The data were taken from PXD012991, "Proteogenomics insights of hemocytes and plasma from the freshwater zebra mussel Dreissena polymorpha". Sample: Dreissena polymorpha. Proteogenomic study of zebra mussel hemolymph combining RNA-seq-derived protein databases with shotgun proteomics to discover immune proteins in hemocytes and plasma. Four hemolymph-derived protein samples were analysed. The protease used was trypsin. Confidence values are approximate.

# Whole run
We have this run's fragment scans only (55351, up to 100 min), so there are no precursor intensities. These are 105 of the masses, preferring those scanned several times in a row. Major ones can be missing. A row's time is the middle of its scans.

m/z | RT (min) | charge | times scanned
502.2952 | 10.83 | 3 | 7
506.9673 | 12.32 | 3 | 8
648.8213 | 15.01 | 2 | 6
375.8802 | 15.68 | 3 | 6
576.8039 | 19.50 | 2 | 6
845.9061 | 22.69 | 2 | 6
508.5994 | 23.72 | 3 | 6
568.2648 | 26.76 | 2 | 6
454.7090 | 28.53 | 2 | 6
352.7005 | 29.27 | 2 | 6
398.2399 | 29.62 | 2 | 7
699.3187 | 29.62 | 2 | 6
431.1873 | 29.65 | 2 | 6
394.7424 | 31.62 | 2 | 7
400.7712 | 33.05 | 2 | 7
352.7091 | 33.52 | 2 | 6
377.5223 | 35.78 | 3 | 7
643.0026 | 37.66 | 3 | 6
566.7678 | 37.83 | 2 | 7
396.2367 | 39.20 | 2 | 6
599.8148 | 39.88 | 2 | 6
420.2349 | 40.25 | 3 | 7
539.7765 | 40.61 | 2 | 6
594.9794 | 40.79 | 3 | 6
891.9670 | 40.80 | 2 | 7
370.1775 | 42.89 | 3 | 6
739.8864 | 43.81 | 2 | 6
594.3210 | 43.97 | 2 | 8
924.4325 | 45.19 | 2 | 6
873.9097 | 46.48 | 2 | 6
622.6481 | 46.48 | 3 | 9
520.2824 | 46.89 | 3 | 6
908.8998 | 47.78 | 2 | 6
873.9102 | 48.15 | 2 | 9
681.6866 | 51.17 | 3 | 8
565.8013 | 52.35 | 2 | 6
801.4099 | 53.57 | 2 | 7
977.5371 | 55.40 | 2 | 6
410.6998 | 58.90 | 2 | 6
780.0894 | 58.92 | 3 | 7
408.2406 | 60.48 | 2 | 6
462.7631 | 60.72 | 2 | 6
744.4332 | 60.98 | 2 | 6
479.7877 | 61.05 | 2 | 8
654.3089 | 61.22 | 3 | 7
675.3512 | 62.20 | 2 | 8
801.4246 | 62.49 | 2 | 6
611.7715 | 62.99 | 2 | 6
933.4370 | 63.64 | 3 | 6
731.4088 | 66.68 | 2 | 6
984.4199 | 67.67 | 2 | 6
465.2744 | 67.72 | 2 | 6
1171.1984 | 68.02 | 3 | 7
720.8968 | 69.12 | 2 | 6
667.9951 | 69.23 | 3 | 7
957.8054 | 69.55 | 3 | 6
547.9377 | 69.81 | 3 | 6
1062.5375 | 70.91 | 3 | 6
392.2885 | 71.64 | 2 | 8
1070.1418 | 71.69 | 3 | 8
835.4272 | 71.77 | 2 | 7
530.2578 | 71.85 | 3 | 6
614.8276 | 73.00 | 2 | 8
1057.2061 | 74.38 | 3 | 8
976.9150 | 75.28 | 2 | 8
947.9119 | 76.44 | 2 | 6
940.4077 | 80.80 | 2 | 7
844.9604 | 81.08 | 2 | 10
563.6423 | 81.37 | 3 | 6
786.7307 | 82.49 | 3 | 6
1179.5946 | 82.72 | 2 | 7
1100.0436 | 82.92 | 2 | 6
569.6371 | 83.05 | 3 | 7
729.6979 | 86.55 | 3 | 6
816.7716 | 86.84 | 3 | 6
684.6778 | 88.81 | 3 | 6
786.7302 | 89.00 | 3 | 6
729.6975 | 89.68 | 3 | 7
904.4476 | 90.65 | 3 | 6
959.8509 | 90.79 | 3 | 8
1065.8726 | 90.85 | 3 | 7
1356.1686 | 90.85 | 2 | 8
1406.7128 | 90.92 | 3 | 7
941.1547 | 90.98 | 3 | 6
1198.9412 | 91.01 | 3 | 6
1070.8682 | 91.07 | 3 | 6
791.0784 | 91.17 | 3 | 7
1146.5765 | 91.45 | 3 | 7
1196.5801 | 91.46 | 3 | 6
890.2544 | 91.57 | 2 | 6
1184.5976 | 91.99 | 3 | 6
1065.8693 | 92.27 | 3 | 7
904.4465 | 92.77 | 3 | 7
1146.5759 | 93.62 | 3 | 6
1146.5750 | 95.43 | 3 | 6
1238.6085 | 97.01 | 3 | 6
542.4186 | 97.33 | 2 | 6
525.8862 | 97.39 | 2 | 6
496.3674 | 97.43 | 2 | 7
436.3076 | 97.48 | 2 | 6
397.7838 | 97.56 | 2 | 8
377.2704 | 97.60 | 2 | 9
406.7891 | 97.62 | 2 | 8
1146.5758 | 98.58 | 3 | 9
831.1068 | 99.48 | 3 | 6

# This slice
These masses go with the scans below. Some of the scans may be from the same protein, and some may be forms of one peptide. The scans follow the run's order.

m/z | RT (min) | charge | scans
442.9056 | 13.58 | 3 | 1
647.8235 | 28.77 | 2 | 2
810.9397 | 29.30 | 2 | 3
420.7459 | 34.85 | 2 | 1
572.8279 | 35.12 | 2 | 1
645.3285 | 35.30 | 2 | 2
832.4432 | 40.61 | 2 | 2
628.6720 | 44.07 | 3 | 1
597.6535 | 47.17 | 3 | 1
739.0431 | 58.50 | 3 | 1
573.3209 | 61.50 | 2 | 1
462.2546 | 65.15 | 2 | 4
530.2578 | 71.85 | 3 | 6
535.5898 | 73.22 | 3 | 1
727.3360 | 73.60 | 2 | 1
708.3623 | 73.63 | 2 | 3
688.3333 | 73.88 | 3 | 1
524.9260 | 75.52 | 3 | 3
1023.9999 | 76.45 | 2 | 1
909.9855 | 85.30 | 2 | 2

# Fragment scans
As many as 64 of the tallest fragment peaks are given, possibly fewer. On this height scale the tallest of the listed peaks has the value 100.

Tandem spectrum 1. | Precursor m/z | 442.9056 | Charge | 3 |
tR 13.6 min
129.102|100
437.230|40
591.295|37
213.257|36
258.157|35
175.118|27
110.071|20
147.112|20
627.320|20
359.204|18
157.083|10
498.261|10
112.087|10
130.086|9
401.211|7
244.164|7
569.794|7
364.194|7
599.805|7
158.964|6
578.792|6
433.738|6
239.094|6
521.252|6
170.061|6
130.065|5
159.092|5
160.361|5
Peak identities: y1 = 175.118; y3 = 359.204; y4^2+ = 258.157; y6^2+ = 364.194; y9^2+ = 599.805; y7-17^2+ = 433.738; y8-17^2+ = 498.261; y9-17^2+ = 591.295; prec-17^3+ = 437.230; immonium R-17 = 112.087; immonium W = 159.092
Sequence: KWERPDRPSR - high
Protein: Cystathionine beta-synthase (DPMN_058196, A0A9D4C1J5)

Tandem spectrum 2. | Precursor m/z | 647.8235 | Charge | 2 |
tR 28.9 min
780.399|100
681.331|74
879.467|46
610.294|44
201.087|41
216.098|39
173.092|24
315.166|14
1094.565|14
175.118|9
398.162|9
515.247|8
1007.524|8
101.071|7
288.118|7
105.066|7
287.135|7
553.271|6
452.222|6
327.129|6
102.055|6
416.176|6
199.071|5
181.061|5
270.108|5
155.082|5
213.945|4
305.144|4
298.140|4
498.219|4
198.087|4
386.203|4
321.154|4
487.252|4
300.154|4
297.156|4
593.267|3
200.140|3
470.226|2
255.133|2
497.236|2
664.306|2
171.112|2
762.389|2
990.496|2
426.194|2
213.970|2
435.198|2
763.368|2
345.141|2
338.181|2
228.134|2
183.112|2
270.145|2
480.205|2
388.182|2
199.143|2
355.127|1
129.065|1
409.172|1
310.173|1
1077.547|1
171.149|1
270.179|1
Peak identities: y1 = 175.118; y2 = 338.181; y3 = 452.222; y4 = 553.271; y5 = 610.294; y6 = 681.331; y7 = 780.399; y8 = 879.467; y9 = 1007.524; y10 = 1094.565; b2 = 201.087; b3 = 288.118; b4 = 416.176; b5 = 515.247; y2-17 = 321.154; y3-17 = 435.198; y5-17 = 593.267; y6-17 = 664.306; y7-18 = 762.389; y7-17 = 763.368; y9-17 = 990.496; b3-18 = 270.108; b4-18 = 398.162; b5-18 = 497.236; b5-17 = 498.219; a2 = 173.092; a4 = 388.182; a5 = 487.252; internal AG = 129.065; internal VA = 171.112; internal VV-28 = 171.149; internal SQ-18 = 198.087; internal VV = 199.143; internal QV-28 = 200.140; internal SQ = 216.098; internal QV = 228.134; internal VVA = 270.179; internal SQV-18 = 297.156; internal SQV = 315.166; internal ESQ-18 = 327.129; internal ESQ = 345.141; immonium Q = 101.071; immonium E = 102.055
Sequence: AESQVVAGTNYR - high
Protein: Cystatin (DPMN_056876, A0A9D4CTD3)

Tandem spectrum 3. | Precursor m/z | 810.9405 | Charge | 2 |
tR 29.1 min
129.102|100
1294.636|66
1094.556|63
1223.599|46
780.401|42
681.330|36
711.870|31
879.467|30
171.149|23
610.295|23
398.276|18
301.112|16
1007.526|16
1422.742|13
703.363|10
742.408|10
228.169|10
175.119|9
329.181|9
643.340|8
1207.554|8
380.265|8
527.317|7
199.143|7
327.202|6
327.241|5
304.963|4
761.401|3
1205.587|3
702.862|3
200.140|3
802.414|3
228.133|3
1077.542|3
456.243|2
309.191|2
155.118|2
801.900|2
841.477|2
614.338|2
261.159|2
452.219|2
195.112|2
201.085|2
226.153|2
Compared with scan 2, the neutral mass is about 326.23 Da heavier. Recurring here: scan 2's y1, y5, y6, y7, y8, y9 and y10. Shifted by that mass: that scan's b2 to 527.317 (b5 here), b4 to 742.408 (b7 here), b5 to 841.477 (b8 here).
Peak identities: y1 = 175.119; y5 = 610.295; y6 = 681.330; y7 = 780.401; y8 = 879.467; y9 = 1007.526; y10 = 1094.556; y11 = 1223.599; y12 = 1294.636; y13 = 1422.742; y13^2+ = 711.870; y14^2+ = 761.401; b2 = 199.143; b3 = 327.241; b4 = 398.276; b5 = 527.317; b7 = 742.408; b8 = 841.477; y11-18 = 1205.587; y13-18^2+ = 702.862; b4-18 = 380.265; a2 = 171.149; internal KA = 200.140; internal AE = 201.085; internal QV = 228.133; internal VK = 228.169; internal QVV = 327.202; internal KAE = 329.181
Sequence: VVKAESQVVAGTNYR - high
Protein: Cystatin (DPMN_056876, A0A9D4CTD3)

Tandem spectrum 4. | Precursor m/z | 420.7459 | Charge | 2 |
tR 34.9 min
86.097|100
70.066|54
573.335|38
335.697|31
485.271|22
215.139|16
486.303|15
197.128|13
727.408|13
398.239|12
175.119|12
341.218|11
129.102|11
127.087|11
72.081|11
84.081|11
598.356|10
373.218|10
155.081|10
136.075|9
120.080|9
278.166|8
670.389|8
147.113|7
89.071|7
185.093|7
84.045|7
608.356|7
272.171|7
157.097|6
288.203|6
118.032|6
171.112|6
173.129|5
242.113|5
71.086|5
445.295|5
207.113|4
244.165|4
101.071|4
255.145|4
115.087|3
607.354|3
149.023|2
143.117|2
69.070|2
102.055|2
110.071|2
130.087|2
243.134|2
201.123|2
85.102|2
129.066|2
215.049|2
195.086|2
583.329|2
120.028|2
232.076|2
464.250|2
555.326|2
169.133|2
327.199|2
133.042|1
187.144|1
Peak identities: y1 = 147.113; y2 = 244.165; y3 = 341.218; y4 = 398.239; y5 = 485.271; y6 = 598.356; b2 = 243.134; y1-18 = 129.102; y1-17 = 130.087; a1 = 102.055; a2 = 215.139; internal GP-28 = 127.087; internal GP = 155.081; internal LS-28 = 173.129; internal LS = 201.123; internal SGP = 242.113; immonium P = 70.066; immonium E-18 = 84.045; immonium K-17 = 84.081; immonium L/I = 86.097
Sequence: ELLSGPPK - high
Protein: Peptidase S1 domain-containing protein (DPMN_149688, A0A9D4FGA7)

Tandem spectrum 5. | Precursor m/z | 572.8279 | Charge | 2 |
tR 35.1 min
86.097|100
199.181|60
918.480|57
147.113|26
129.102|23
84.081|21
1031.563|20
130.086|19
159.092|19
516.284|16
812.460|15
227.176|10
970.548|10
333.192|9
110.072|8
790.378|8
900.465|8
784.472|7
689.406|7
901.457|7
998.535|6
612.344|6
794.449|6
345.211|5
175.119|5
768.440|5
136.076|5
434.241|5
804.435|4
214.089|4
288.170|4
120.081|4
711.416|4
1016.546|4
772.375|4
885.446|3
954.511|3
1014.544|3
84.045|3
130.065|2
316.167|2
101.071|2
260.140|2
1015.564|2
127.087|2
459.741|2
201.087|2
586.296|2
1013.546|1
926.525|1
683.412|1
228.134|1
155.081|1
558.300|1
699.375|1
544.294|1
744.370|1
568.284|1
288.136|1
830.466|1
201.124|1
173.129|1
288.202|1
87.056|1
Peak identities: y1 = 147.113; y2 = 333.192; y3 = 434.241; y5 = 689.406; y5^2+ = 345.211; y6 = 804.435; y7 = 918.480; y7^2+ = 459.741; y8 = 1031.563; y8^2+ = 516.284; b2 = 227.176; b5 = 612.344; b6 = 711.416; b7 = 812.460; b8 = 998.535; y1-18 = 129.102; y1-17 = 130.086; y2-17 = 316.167; y7-18 = 900.465; y7-17 = 901.457; y8-18 = 1013.546; y8-17 = 1014.544; b7-18 = 794.449; a2 = 199.181; a7 = 784.472; a8 = 970.548; internal VT-28 = 173.129; internal VT = 201.124; internal IN = 228.134; internal TW-28 = 260.140; internal TW = 288.136; immonium K-17 = 84.081; immonium L/I = 86.097; immonium N = 87.056; immonium W = 159.092
Sequence: IINDRVTWK - high
Protein: Cystatin (DPMN_056876, A0A9D4CTD3)

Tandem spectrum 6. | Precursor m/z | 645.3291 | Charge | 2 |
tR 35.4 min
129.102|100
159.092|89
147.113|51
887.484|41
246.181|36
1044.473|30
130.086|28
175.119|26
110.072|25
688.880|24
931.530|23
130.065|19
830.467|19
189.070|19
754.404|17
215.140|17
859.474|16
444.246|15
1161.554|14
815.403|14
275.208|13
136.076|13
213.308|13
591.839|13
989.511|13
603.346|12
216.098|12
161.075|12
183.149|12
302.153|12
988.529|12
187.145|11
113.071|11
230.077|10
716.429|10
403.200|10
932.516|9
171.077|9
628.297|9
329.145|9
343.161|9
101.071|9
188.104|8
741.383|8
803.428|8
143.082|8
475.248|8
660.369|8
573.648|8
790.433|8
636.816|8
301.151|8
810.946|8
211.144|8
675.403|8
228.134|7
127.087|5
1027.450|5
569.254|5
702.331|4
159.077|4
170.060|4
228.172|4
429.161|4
Peak identities: y1 = 147.113; y2 = 246.181; y4 = 475.248; b2 = 228.134; b3 = 343.161; b7 = 815.403; b9 = 1044.473; y1-18 = 129.102; y1-17 = 130.086; y2-18 = 228.172; b9-17 = 1027.450; a1 = 101.071; prec-17^2+ = 636.816; internal NDV = 329.145
Sequence: QVDTRTNNDVK - fairly high
Protein: Uncharacterized protein (DPMN_130093, A0A9D4JY28)

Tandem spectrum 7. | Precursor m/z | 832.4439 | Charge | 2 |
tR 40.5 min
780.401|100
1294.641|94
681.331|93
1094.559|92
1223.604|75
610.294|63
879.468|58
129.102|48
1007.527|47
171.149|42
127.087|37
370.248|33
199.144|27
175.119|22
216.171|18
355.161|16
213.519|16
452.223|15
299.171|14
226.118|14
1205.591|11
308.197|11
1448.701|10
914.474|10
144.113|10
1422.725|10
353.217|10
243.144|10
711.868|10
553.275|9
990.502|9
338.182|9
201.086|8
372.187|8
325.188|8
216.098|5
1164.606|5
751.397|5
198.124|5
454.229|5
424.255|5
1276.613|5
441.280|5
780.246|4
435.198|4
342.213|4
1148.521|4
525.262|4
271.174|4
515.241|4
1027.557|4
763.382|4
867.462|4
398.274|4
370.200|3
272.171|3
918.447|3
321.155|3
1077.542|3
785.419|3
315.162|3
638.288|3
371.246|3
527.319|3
Compared with scan 3, this peptide measures about 43.01 Da heavier. Recurring here: that scan's y5, y6, y7, y8, y9, y10, y11 and y12. Shifted by that mass: scan 3's b3 to 370.248, b4 to 441.280, b7 to 785.419.
Peak identities: y1 = 175.119; y2 = 338.182; y3 = 452.223; y4 = 553.275; y5 = 610.294; y6 = 681.331; y7 = 780.401; y8 = 879.468; y9 = 1007.527; y10 = 1094.559; y11 = 1223.604; y12 = 1294.641; b2 = 199.144; b3 = 370.248; b4 = 441.280; b7 = 785.419; y2-17 = 321.155; y3-17 = 435.198; y9-17 = 990.502; y10-17 = 1077.542; y11-18 = 1205.591; y13-17 = 1448.701; b3-17 = 353.217; b4-17 = 424.255; b8-17 = 867.462; a2 = 171.149; internal AE = 201.086; internal SQ = 216.098; internal K[+43.0058]A = 243.144; internal VK[+43.0058] = 271.174; internal VK[+43.0058]A = 342.213; internal K[+43.0058]AE = 372.187
Sequence: VVK[+43.0058]AESQVVAGTNYR - fairly high
Protein: Cystatin (DPMN_056876, A0A9D4CTD3)

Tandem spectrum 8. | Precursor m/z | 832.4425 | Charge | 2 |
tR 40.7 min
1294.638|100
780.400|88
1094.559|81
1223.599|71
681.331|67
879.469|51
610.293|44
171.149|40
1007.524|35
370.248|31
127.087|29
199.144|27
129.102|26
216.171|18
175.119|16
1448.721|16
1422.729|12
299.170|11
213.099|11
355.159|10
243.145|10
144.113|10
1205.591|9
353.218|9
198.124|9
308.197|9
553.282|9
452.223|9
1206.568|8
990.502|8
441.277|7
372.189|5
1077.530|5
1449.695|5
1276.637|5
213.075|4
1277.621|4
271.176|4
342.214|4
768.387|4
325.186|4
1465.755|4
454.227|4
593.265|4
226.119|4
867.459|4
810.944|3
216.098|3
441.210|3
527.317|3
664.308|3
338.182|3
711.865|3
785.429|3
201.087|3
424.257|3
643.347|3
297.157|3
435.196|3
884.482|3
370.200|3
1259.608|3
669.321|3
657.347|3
The same precursor as scan 7 and at about the same time. Recurring here: scan 7's y5, y6, y7, y8, y9, y10, y11 and y12.
Peak identities: y1 = 175.119; y2 = 338.182; y3 = 452.223; y5 = 610.293; y6 = 681.331; y7 = 780.400; y8 = 879.469; y9 = 1007.524; y10 = 1094.559; y11 = 1223.599; y12 = 1294.638; b2 = 199.144; b3 = 370.248; b4 = 441.277; b8 = 884.482; y3-17 = 435.196; y5-17 = 593.265; y6-17 = 664.308; y9-17 = 990.502; y10-17 = 1077.530; y11-18 = 1205.591; y11-17 = 1206.568; y12-18 = 1276.637; y12-17 = 1277.621; y13-17 = 1448.721; b3-17 = 353.218; b4-17 = 424.257; b7-17 = 768.387; b8-17 = 867.459; a2 = 171.149; internal AE = 201.087; internal SQ = 216.098; internal K[+43.0058]A = 243.145; internal VK[+43.0058] = 271.176; internal VK[+43.0058]A = 342.214; internal K[+43.0058]AE = 372.189
Sequence: VVK[+43.0058]AESQVVAGTNYR - fairly high
Protein: Cystatin (DPMN_056876, A0A9D4CTD3)

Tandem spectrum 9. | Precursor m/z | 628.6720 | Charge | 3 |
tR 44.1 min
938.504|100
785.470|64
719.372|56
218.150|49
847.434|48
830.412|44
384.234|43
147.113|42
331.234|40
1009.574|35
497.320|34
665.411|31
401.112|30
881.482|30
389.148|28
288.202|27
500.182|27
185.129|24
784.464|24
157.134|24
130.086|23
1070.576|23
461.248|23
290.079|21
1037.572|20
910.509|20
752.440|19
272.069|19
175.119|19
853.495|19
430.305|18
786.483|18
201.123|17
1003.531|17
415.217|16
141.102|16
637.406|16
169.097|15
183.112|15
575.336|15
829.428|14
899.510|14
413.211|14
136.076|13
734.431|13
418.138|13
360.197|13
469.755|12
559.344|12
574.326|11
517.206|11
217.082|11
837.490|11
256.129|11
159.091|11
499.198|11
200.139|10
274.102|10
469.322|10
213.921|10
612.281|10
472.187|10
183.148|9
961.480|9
Peak identities: y1 = 147.113; y2 = 218.150; y3 = 331.234; y4 = 430.305; y5 = 559.344; y6 = 719.372; y7 = 847.434; y9 = 1003.531; b3 = 384.234; b4 = 497.320; b6 = 665.411; b7 = 752.440; b8 = 881.482; b9 = 938.504; b9^2+ = 469.755; b10 = 1037.572; y1-17 = 130.086; y2-17 = 201.123; y7-18 = 829.428; y7-17 = 830.412; y7-18^2+ = 415.217; b7-18 = 734.431; a2 = 200.139; a4 = 469.322; a9 = 910.509; a10 = 1009.574; internal PA-28 = 141.102; internal PA = 169.097; internal SE = 217.082; internal PAS = 256.129; internal C[+57.0215]E-18 = 272.069; internal SEG = 274.102; internal C[+57.0215]E = 290.079; internal C[+57.0215]EV = 389.148; internal QC[+57.0215]E = 418.138; internal VQC[+57.0215]E = 517.206
Sequence: LNRIPASEGVQC[+57.0215]EVLAK - high
Protein: Cystathionine beta-synthase (DPMN_058196, A0A9D4C1J5)
Probably co-isolated: LAGNNPLLTGQR/2 at m/z 627.35, with y1 = 175.119; b2 = 185.129; y3 = 360.197; y4 = 461.248; y5 = 574.326; y7 = 784.464

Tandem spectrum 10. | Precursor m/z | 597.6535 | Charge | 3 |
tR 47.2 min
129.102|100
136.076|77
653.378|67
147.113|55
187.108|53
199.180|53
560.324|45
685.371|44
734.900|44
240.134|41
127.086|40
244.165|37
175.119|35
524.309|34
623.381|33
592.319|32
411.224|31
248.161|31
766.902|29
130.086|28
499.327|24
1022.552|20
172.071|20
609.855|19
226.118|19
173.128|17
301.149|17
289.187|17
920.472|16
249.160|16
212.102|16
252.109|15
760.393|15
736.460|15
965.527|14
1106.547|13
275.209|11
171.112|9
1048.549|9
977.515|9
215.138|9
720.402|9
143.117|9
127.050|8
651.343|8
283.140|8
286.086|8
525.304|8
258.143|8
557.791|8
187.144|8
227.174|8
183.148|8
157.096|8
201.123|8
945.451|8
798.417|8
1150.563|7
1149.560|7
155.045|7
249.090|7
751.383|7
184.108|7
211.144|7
Peak identities: no ion series assigned
Sequence: unknown

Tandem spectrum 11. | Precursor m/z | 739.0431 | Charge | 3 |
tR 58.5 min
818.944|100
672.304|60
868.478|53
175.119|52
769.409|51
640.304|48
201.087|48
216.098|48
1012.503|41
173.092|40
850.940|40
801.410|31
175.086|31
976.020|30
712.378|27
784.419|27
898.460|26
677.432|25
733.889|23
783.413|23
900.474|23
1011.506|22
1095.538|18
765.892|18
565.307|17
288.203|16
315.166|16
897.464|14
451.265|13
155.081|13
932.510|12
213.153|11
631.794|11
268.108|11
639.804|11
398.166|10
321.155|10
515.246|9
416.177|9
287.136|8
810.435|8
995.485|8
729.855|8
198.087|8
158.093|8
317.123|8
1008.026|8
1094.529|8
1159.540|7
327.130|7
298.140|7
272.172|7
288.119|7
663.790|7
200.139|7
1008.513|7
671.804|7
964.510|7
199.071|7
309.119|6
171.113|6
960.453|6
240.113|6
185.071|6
Relative to scan 2, this peptide measures about 920.48 Da heavier. Shared peaks include scan 2's b2, b3, b4, b5 and y1.
Peak identities: y1 = 175.119; y3 = 451.265; y5 = 677.432; y12^2+ = 765.892; y13^2+ = 801.410; y14^2+ = 850.940; y15^2+ = 900.474; y16^2+ = 964.510; y17^2+ = 1008.026; b2 = 201.087; b3 = 288.119; b4 = 416.177; b5 = 515.246; y1-17 = 158.093; y2-17 = 321.155; y12-64^2+ = 733.889; y13-64^2+ = 769.409; y14-64^2+ = 818.944; y15-64^2+ = 868.478; y16-64^2+ = 932.510; y17-64^2+ = 976.020; b4-18 = 398.166; b18-17^2+ = 1012.503; a2 = 173.092; internal SQV = 315.166
Sequence: AESQVVAGTNYRM[+15.9949]DILLYR - high
Protein: Cystatin (DPMN_056876, A0A9D4CTD3)

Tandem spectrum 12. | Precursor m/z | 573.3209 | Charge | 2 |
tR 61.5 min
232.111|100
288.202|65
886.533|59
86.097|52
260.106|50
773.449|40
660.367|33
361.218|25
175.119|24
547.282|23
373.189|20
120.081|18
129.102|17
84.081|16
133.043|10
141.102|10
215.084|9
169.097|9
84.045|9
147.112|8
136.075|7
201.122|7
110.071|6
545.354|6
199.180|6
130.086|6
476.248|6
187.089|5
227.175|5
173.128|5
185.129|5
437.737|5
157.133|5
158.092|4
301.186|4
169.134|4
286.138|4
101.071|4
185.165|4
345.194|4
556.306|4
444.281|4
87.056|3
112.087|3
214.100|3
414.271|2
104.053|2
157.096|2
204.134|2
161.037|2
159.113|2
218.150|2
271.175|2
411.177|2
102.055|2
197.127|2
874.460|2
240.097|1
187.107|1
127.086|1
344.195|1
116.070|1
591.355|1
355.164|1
Peak identities: y1 = 175.119; y3 = 361.218; y4 = 476.248; y5 = 547.282; y6 = 660.367; y7 = 773.449; y8 = 886.533; b2 = 260.106; b3 = 373.189; y1-17 = 158.092; y3-17 = 344.195; a1 = 133.043; a2 = 232.111; a3 = 345.194; internal LA-28 = 157.133; internal SV-28 = 159.113; internal SV-18 = 169.097; internal LA = 185.129; internal SV = 187.107; internal IL-28 = 199.180; internal IL = 227.175; immonium L/I = 86.097; immonium R-17 = 112.087
Sequence: C[+57.0215]VILLADSVR - high
Protein: Cystathionine beta-synthase (DPMN_058196, A0A9D4C1J5)

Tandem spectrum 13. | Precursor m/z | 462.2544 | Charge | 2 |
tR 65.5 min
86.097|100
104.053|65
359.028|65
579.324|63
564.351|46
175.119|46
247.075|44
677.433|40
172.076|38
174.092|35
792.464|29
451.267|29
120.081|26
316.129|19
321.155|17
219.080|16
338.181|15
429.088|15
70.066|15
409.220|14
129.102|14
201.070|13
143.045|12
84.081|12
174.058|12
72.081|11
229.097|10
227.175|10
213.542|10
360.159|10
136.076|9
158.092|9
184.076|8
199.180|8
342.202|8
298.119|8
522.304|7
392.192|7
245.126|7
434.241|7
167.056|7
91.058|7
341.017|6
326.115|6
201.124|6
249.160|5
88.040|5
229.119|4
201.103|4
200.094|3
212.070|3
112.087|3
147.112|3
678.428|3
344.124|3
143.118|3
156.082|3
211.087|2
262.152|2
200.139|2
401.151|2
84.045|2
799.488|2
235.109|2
Relative to scan 11, this peptide measures about 1291.61 Da lighter. Recurring here: scan 11's y1, y3 and y5.
Peak identities: y1 = 175.119; y2 = 338.181; y3 = 451.267; y4 = 564.351; y5 = 677.433; y6 = 792.464; b2 = 247.075; b3 = 360.159; y1-17 = 158.092; y2-17 = 321.155; y3-17 = 434.241; a2 = 219.080; internal IL-28 = 199.180; internal DI-28 = 201.124; internal IL = 227.175; internal DI = 229.119; internal DIL = 342.202; immonium L/I = 86.097; immonium D = 88.040; immonium M = 104.053; immonium R-17 = 112.087; immonium Y = 136.076
Sequence: MDILLYR - high
Protein: Cystatin (DPMN_056876, A0A9D4CTD3)

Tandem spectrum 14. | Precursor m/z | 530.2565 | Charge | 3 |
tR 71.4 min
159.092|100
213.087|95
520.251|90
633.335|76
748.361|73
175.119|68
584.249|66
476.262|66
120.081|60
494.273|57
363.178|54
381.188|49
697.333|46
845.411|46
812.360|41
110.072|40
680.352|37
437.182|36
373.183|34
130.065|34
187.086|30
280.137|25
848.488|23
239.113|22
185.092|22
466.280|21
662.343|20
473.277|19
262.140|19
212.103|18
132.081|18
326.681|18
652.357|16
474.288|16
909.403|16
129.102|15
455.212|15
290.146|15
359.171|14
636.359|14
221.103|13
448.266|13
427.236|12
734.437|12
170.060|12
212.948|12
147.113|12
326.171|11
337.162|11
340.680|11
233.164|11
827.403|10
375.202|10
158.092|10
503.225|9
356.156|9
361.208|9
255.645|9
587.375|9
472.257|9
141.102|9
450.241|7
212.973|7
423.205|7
Peak identities: y1 = 175.119; y2 = 290.146; y3 = 437.182; y4 = 584.249; y5 = 697.333; y6 = 812.360; y7^2+ = 455.212; b3 = 280.137; b4 = 381.188; b5 = 494.273; b6 = 680.352; b6^2+ = 340.680; y1-17 = 158.092; y3-64 = 373.183; y4-64 = 520.251; y5-64 = 633.335; y6-64 = 748.361; y7-64 = 845.411; b4-18 = 363.178; b5-18 = 476.262; b6-18 = 662.343; a5 = 466.280; a6 = 652.357; internal PD-28 = 185.092; internal PD = 213.087; internal HT-18 = 221.103; internal HT = 239.113; internal PDL = 326.171; immonium H = 110.072; immonium F = 120.081; immonium W = 159.092
Sequence: AAHTLWPDLFM[+15.9949]DR - high
Protein: Cystatin (DPMN_056876, A0A9D4CTD3)

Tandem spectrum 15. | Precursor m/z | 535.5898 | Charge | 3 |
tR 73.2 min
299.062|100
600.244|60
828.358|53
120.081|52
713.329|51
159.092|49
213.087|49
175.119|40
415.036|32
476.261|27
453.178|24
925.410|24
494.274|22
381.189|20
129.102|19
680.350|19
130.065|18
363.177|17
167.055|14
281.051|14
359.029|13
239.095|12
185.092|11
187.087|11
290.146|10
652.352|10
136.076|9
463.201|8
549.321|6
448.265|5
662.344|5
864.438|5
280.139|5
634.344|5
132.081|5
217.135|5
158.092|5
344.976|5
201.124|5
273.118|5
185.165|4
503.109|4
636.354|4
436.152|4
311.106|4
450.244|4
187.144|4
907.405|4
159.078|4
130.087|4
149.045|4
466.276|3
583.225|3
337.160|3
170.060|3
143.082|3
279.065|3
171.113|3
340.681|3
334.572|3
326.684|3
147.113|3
Against scan 14, this peptide measures about 16.00 Da heavier. The peaks in common include scan 14's b3, b4, b5, b6, b6^2+, y1 and y2. Moved by the same mass: scan 14's y3 to 453.178, y4 to 600.244, y5 to 713.329, y6 to 828.358.
Peak identities: y1 = 175.119; y2 = 290.146; y3 = 453.178; y4 = 600.244; y5 = 713.329; y6 = 828.358; y7 = 925.410; b2 = 143.082; b3 = 280.139; b4 = 381.189; b5 = 494.274; b6 = 680.350; b6^2+ = 340.681; y1-17 = 158.092; y2-17 = 273.118; y3-17 = 436.152; y4-17 = 583.225; y7-18 = 907.405; b4-18 = 363.177; b5-18 = 476.261; b6-18 = 662.344; a5 = 466.276; internal PD-28 = 185.092; internal PD = 213.087; internal M[+31.9898]D = 279.065; internal FM[+31.9898] = 311.106; immonium F = 120.081; immonium W = 159.092
Sequence: AAHTLWPDLFM[+31.9898]DR - fairly high
Protein: Cystatin (DPMN_056876, A0A9D4CTD3)

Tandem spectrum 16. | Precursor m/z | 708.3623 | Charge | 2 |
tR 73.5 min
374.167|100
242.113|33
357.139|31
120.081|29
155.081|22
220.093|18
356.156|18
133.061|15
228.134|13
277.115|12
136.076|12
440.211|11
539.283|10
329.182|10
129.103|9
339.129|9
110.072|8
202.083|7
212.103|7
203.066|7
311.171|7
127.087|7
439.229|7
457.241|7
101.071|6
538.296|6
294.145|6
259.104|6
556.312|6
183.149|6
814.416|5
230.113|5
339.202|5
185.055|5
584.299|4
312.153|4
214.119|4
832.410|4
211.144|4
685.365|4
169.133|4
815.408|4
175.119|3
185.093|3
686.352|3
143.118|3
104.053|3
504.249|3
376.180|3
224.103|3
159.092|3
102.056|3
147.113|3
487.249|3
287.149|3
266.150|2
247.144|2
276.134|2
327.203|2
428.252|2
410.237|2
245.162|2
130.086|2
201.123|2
Peak identities: y1 = 133.061; y2 = 220.093; y3 = 277.115; y4 = 374.167; y5 = 487.249; y6 = 584.299; b2 = 230.113; b3 = 329.182; b4 = 457.241; b5 = 556.312; b7 = 832.410; y2-18 = 202.083; y2-17 = 203.066; y3-18 = 259.104; y4-18 = 356.156; y4-17 = 357.139; b2-18 = 212.103; b3-18 = 311.171; b3-17 = 312.153; b4-18 = 439.229; b4-17 = 440.211; b5-18 = 538.296; b5-17 = 539.283; b6-18 = 685.365; b6-17 = 686.352; b7-18 = 814.416; b7-17 = 815.408; a1 = 101.071; internal PG-28 = 127.087; internal PG = 155.081; internal PL-28 = 183.149; internal TV = 201.123; internal PL = 211.144; internal PGS-18 = 224.103; internal VQ = 228.134; internal PGS = 242.113; internal VF = 247.144; internal VQV = 327.203; internal TVQV = 428.252; immonium E = 102.056; immonium F = 120.081
Sequence: QTVQVFEPLPGSN - high
Protein: Cystatin (DPMN_056876, A0A9D4CTD3)

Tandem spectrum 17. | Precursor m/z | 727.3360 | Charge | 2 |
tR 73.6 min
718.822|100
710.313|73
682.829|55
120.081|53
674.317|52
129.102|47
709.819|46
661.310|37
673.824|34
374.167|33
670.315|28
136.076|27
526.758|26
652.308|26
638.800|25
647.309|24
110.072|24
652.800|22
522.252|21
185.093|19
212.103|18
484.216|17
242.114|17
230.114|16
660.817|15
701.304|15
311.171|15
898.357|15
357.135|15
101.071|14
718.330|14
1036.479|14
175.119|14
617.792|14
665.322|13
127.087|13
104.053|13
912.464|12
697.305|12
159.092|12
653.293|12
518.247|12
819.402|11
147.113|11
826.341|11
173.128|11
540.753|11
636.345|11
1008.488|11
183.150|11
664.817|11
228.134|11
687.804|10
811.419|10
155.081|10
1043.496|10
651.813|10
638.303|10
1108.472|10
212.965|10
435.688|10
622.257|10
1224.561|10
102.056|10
Peak identities: no ion series assigned
Sequence: unknown

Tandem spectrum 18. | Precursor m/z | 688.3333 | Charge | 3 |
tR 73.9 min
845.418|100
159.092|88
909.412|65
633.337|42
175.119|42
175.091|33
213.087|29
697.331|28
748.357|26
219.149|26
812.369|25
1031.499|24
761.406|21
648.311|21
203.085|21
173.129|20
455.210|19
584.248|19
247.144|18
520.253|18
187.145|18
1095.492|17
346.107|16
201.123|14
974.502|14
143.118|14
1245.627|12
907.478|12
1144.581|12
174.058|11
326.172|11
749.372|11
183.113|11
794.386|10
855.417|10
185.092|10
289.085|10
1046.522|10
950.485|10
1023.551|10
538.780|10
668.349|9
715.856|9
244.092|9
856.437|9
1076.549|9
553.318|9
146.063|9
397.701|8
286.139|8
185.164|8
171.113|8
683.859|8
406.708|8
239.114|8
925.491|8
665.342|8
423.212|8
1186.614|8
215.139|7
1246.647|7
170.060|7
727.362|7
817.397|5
Compared with scan 14, the neutral mass is about 474.23 Da heavier. Recurring here: scan 14's y1, y4, y5 and y7^2+. Shifted by that mass: that scan's b4 to 855.417 (b8 here).
Peak identities: y1 = 175.119; y4 = 584.248; y5 = 697.331; y7 = 909.412; y7^2+ = 455.210; y8 = 1095.492; b2 = 203.085; b8 = 855.417; y4-64 = 520.253; y5-64 = 633.337; y6-64 = 748.357; y7-64 = 845.418; y7-64^2+ = 423.212; y8-64 = 1031.499; y9-64 = 1144.581; y10-64 = 1245.627; b9-18 = 950.485; a2 = 175.091; internal PDL = 326.172; immonium W = 159.092
Sequence: MATK[+43.0058]AAHTLWPDLFM[+15.9949]DR - medium
Protein: Cystatin (DPMN_056876, A0A9D4CTD3), if the peptide is right

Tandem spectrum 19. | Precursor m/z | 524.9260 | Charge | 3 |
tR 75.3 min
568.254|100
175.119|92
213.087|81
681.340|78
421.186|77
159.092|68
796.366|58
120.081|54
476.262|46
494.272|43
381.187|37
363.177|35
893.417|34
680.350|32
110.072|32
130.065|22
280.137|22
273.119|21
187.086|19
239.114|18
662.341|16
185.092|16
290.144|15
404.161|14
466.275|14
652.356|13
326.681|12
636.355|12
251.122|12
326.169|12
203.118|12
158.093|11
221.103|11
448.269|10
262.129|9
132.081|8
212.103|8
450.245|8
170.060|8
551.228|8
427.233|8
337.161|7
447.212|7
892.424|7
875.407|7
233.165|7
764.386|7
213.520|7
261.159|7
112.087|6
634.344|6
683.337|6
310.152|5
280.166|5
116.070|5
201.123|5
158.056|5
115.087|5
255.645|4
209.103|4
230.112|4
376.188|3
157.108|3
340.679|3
Relative to scan 14, this peptide measures about 15.99 Da lighter. Recurring here: that scan's b3, b4, b5, b6, b6^2+, y1 and y2. Moved by the same mass, divided by the ion's charge: that scan's y3 to 421.186, y4 to 568.254, y5 to 681.340, y6 to 796.366, y7^2+ to 447.212.
Peak identities: y1 = 175.119; y2 = 290.144; y3 = 421.186; y4 = 568.254; y5 = 681.340; y6 = 796.366; y7 = 893.417; y7^2+ = 447.212; b3 = 280.137; b4 = 381.187; b5 = 494.272; b6 = 680.350; b6^2+ = 340.679; b8 = 892.424; y1-18 = 157.108; y1-17 = 158.093; y2-17 = 273.119; y3-17 = 404.161; y4-17 = 551.228; y7-18 = 875.407; b3-18 = 262.129; b4-18 = 363.177; b5-18 = 476.262; b6-18 = 662.341; a2 = 115.087; a5 = 466.275; a6 = 652.356; internal PD-28 = 185.092; internal AH = 209.103; internal PD = 213.087; internal HT-18 = 221.103; internal LF-28 = 233.165; internal HT = 239.114; internal LF = 261.159; internal AHT = 310.152; internal PDL = 326.169; internal DLF = 376.188; immonium H = 110.072; immonium R-17 = 112.087; immonium F = 120.081; immonium W = 159.092
Sequence: AAHTLWPDLFMDR - high
Protein: Cystatin (DPMN_056876, A0A9D4CTD3)

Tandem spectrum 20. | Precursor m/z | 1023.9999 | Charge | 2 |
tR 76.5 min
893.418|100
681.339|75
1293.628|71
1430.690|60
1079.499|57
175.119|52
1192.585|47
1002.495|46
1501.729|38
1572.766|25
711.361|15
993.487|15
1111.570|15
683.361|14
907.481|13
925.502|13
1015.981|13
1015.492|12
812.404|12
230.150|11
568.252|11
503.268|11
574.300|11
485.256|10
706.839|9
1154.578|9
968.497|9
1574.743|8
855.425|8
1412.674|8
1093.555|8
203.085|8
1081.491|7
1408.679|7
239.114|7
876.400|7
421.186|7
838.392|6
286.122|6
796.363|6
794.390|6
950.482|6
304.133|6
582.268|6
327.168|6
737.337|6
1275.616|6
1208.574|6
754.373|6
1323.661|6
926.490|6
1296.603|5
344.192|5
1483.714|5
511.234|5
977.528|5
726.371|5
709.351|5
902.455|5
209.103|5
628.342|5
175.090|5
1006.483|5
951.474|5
Against scan 19, the neutral mass is about 474.23 Da heavier. Shared peaks include scan 19's y1, y3, y4, y5, y6 and y7. Shifted by that mass: scan 19's b3 to 754.373 (b7 here), b5 to 968.497 (b9 here), b6 to 1154.578 (b10 here).
Peak identities: y1 = 175.119; y3 = 421.186; y4 = 568.252; y5 = 681.339; y6 = 796.363; y7 = 893.418; y8 = 1079.499; y9 = 1192.585; y10 = 1293.628; y11 = 1430.690; y12 = 1501.729; y13 = 1572.766; b2 = 203.085; b3 = 304.133; b7 = 754.373; b9 = 968.497; b10 = 1154.578; y7-17 = 876.400; y10-18 = 1275.616; y11-18 = 1412.674; y11-18^2+ = 706.839; y12-18 = 1483.714; b3-18 = 286.122; b7-17 = 737.337; b8-17 = 838.392; b9-18 = 950.482; b9-17 = 951.474; a2 = 175.090; a7 = 726.371; prec-17^2+ = 1015.492; internal AH = 209.103; internal HT = 239.114; internal ATK[+43.0058] = 344.192
Sequence: MATK[+43.0058]AAHTLWPDLFMDR - fairly high
Protein: Cystatin (DPMN_056876, A0A9D4CTD3)

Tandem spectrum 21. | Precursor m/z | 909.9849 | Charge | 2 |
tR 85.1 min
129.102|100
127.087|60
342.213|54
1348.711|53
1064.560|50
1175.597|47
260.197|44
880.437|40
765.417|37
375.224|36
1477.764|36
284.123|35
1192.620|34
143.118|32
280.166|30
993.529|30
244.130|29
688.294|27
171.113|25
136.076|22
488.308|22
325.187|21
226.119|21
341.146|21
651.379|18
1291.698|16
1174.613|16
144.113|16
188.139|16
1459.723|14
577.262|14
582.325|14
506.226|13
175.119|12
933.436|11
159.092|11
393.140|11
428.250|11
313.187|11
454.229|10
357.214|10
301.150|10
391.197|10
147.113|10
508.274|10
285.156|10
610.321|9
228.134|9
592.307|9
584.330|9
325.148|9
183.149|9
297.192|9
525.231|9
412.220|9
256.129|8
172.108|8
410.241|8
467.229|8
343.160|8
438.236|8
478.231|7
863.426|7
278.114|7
Peak identities: no ion series assigned
Sequence: unassigned

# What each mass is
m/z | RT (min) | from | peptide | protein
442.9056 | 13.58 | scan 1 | KWERPDRPSR | Cystathionine beta-synthase (A0A9D4C1J5)
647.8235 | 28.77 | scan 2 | AESQVVAGTNYR | Cystatin (A0A9D4CTD3)
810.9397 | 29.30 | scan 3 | VVKAESQVVAGTNYR | Cystatin (A0A9D4CTD3)
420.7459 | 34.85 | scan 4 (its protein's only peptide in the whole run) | ELLSGPPK | Peptidase S1 domain-containing protein (A0A9D4FGA7) (rests on one peptide)
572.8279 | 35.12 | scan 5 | IINDRVTWK | Cystatin (A0A9D4CTD3)
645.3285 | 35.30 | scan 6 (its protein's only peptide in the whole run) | QVDTRTNNDVK | Uncharacterized protein (A0A9D4JY28) (rests on one peptide)
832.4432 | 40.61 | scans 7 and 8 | VVK[+43.0058]AESQVVAGTNYR | Cystatin (A0A9D4CTD3)
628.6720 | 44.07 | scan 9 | LNRIPASEGVQC[+57.0215]EVLAK | Cystathionine beta-synthase (A0A9D4C1J5)
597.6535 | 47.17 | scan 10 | unassigned | -
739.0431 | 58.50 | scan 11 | AESQVVAGTNYRM[+15.9949]DILLYR | Cystatin (A0A9D4CTD3)
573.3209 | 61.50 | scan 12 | C[+57.0215]VILLADSVR | Cystathionine beta-synthase (A0A9D4C1J5)
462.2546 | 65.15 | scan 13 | MDILLYR | Cystatin (A0A9D4CTD3)
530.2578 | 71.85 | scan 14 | AAHTLWPDLFM[+15.9949]DR | Cystatin (A0A9D4CTD3)
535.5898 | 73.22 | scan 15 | AAHTLWPDLFM[+31.9898]DR | Cystatin (A0A9D4CTD3)
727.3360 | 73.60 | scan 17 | unassigned | -
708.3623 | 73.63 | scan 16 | QTVQVFEPLPGSN | Cystatin (A0A9D4CTD3)
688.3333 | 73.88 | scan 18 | MATK[+43.0058]AAHTLWPDLFM[+15.9949]DR (uncertain) | Cystatin (A0A9D4CTD3), if the peptide is right
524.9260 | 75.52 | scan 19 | AAHTLWPDLFMDR | Cystatin (A0A9D4CTD3)
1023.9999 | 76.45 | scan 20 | MATK[+43.0058]AAHTLWPDLFMDR | Cystatin (A0A9D4CTD3)
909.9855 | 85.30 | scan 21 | unassigned | -

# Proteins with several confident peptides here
- Scans 1, 9 and 12: 3 peptides of Cystathionine beta-synthase (DPMN_058196, A0A9D4C1J5). These scans cover residues 19-28, 69-85 and 349-358 of its 387 residues.
- Scans 2, 3, 5, 7, 8, 11, 13, 14, 15, 16, 19 and 20: 8 peptides of Cystatin (DPMN_056876, A0A9D4CTD3). These scans cover residues 1-61 of its 61 residues. Scan 18 may belong here too.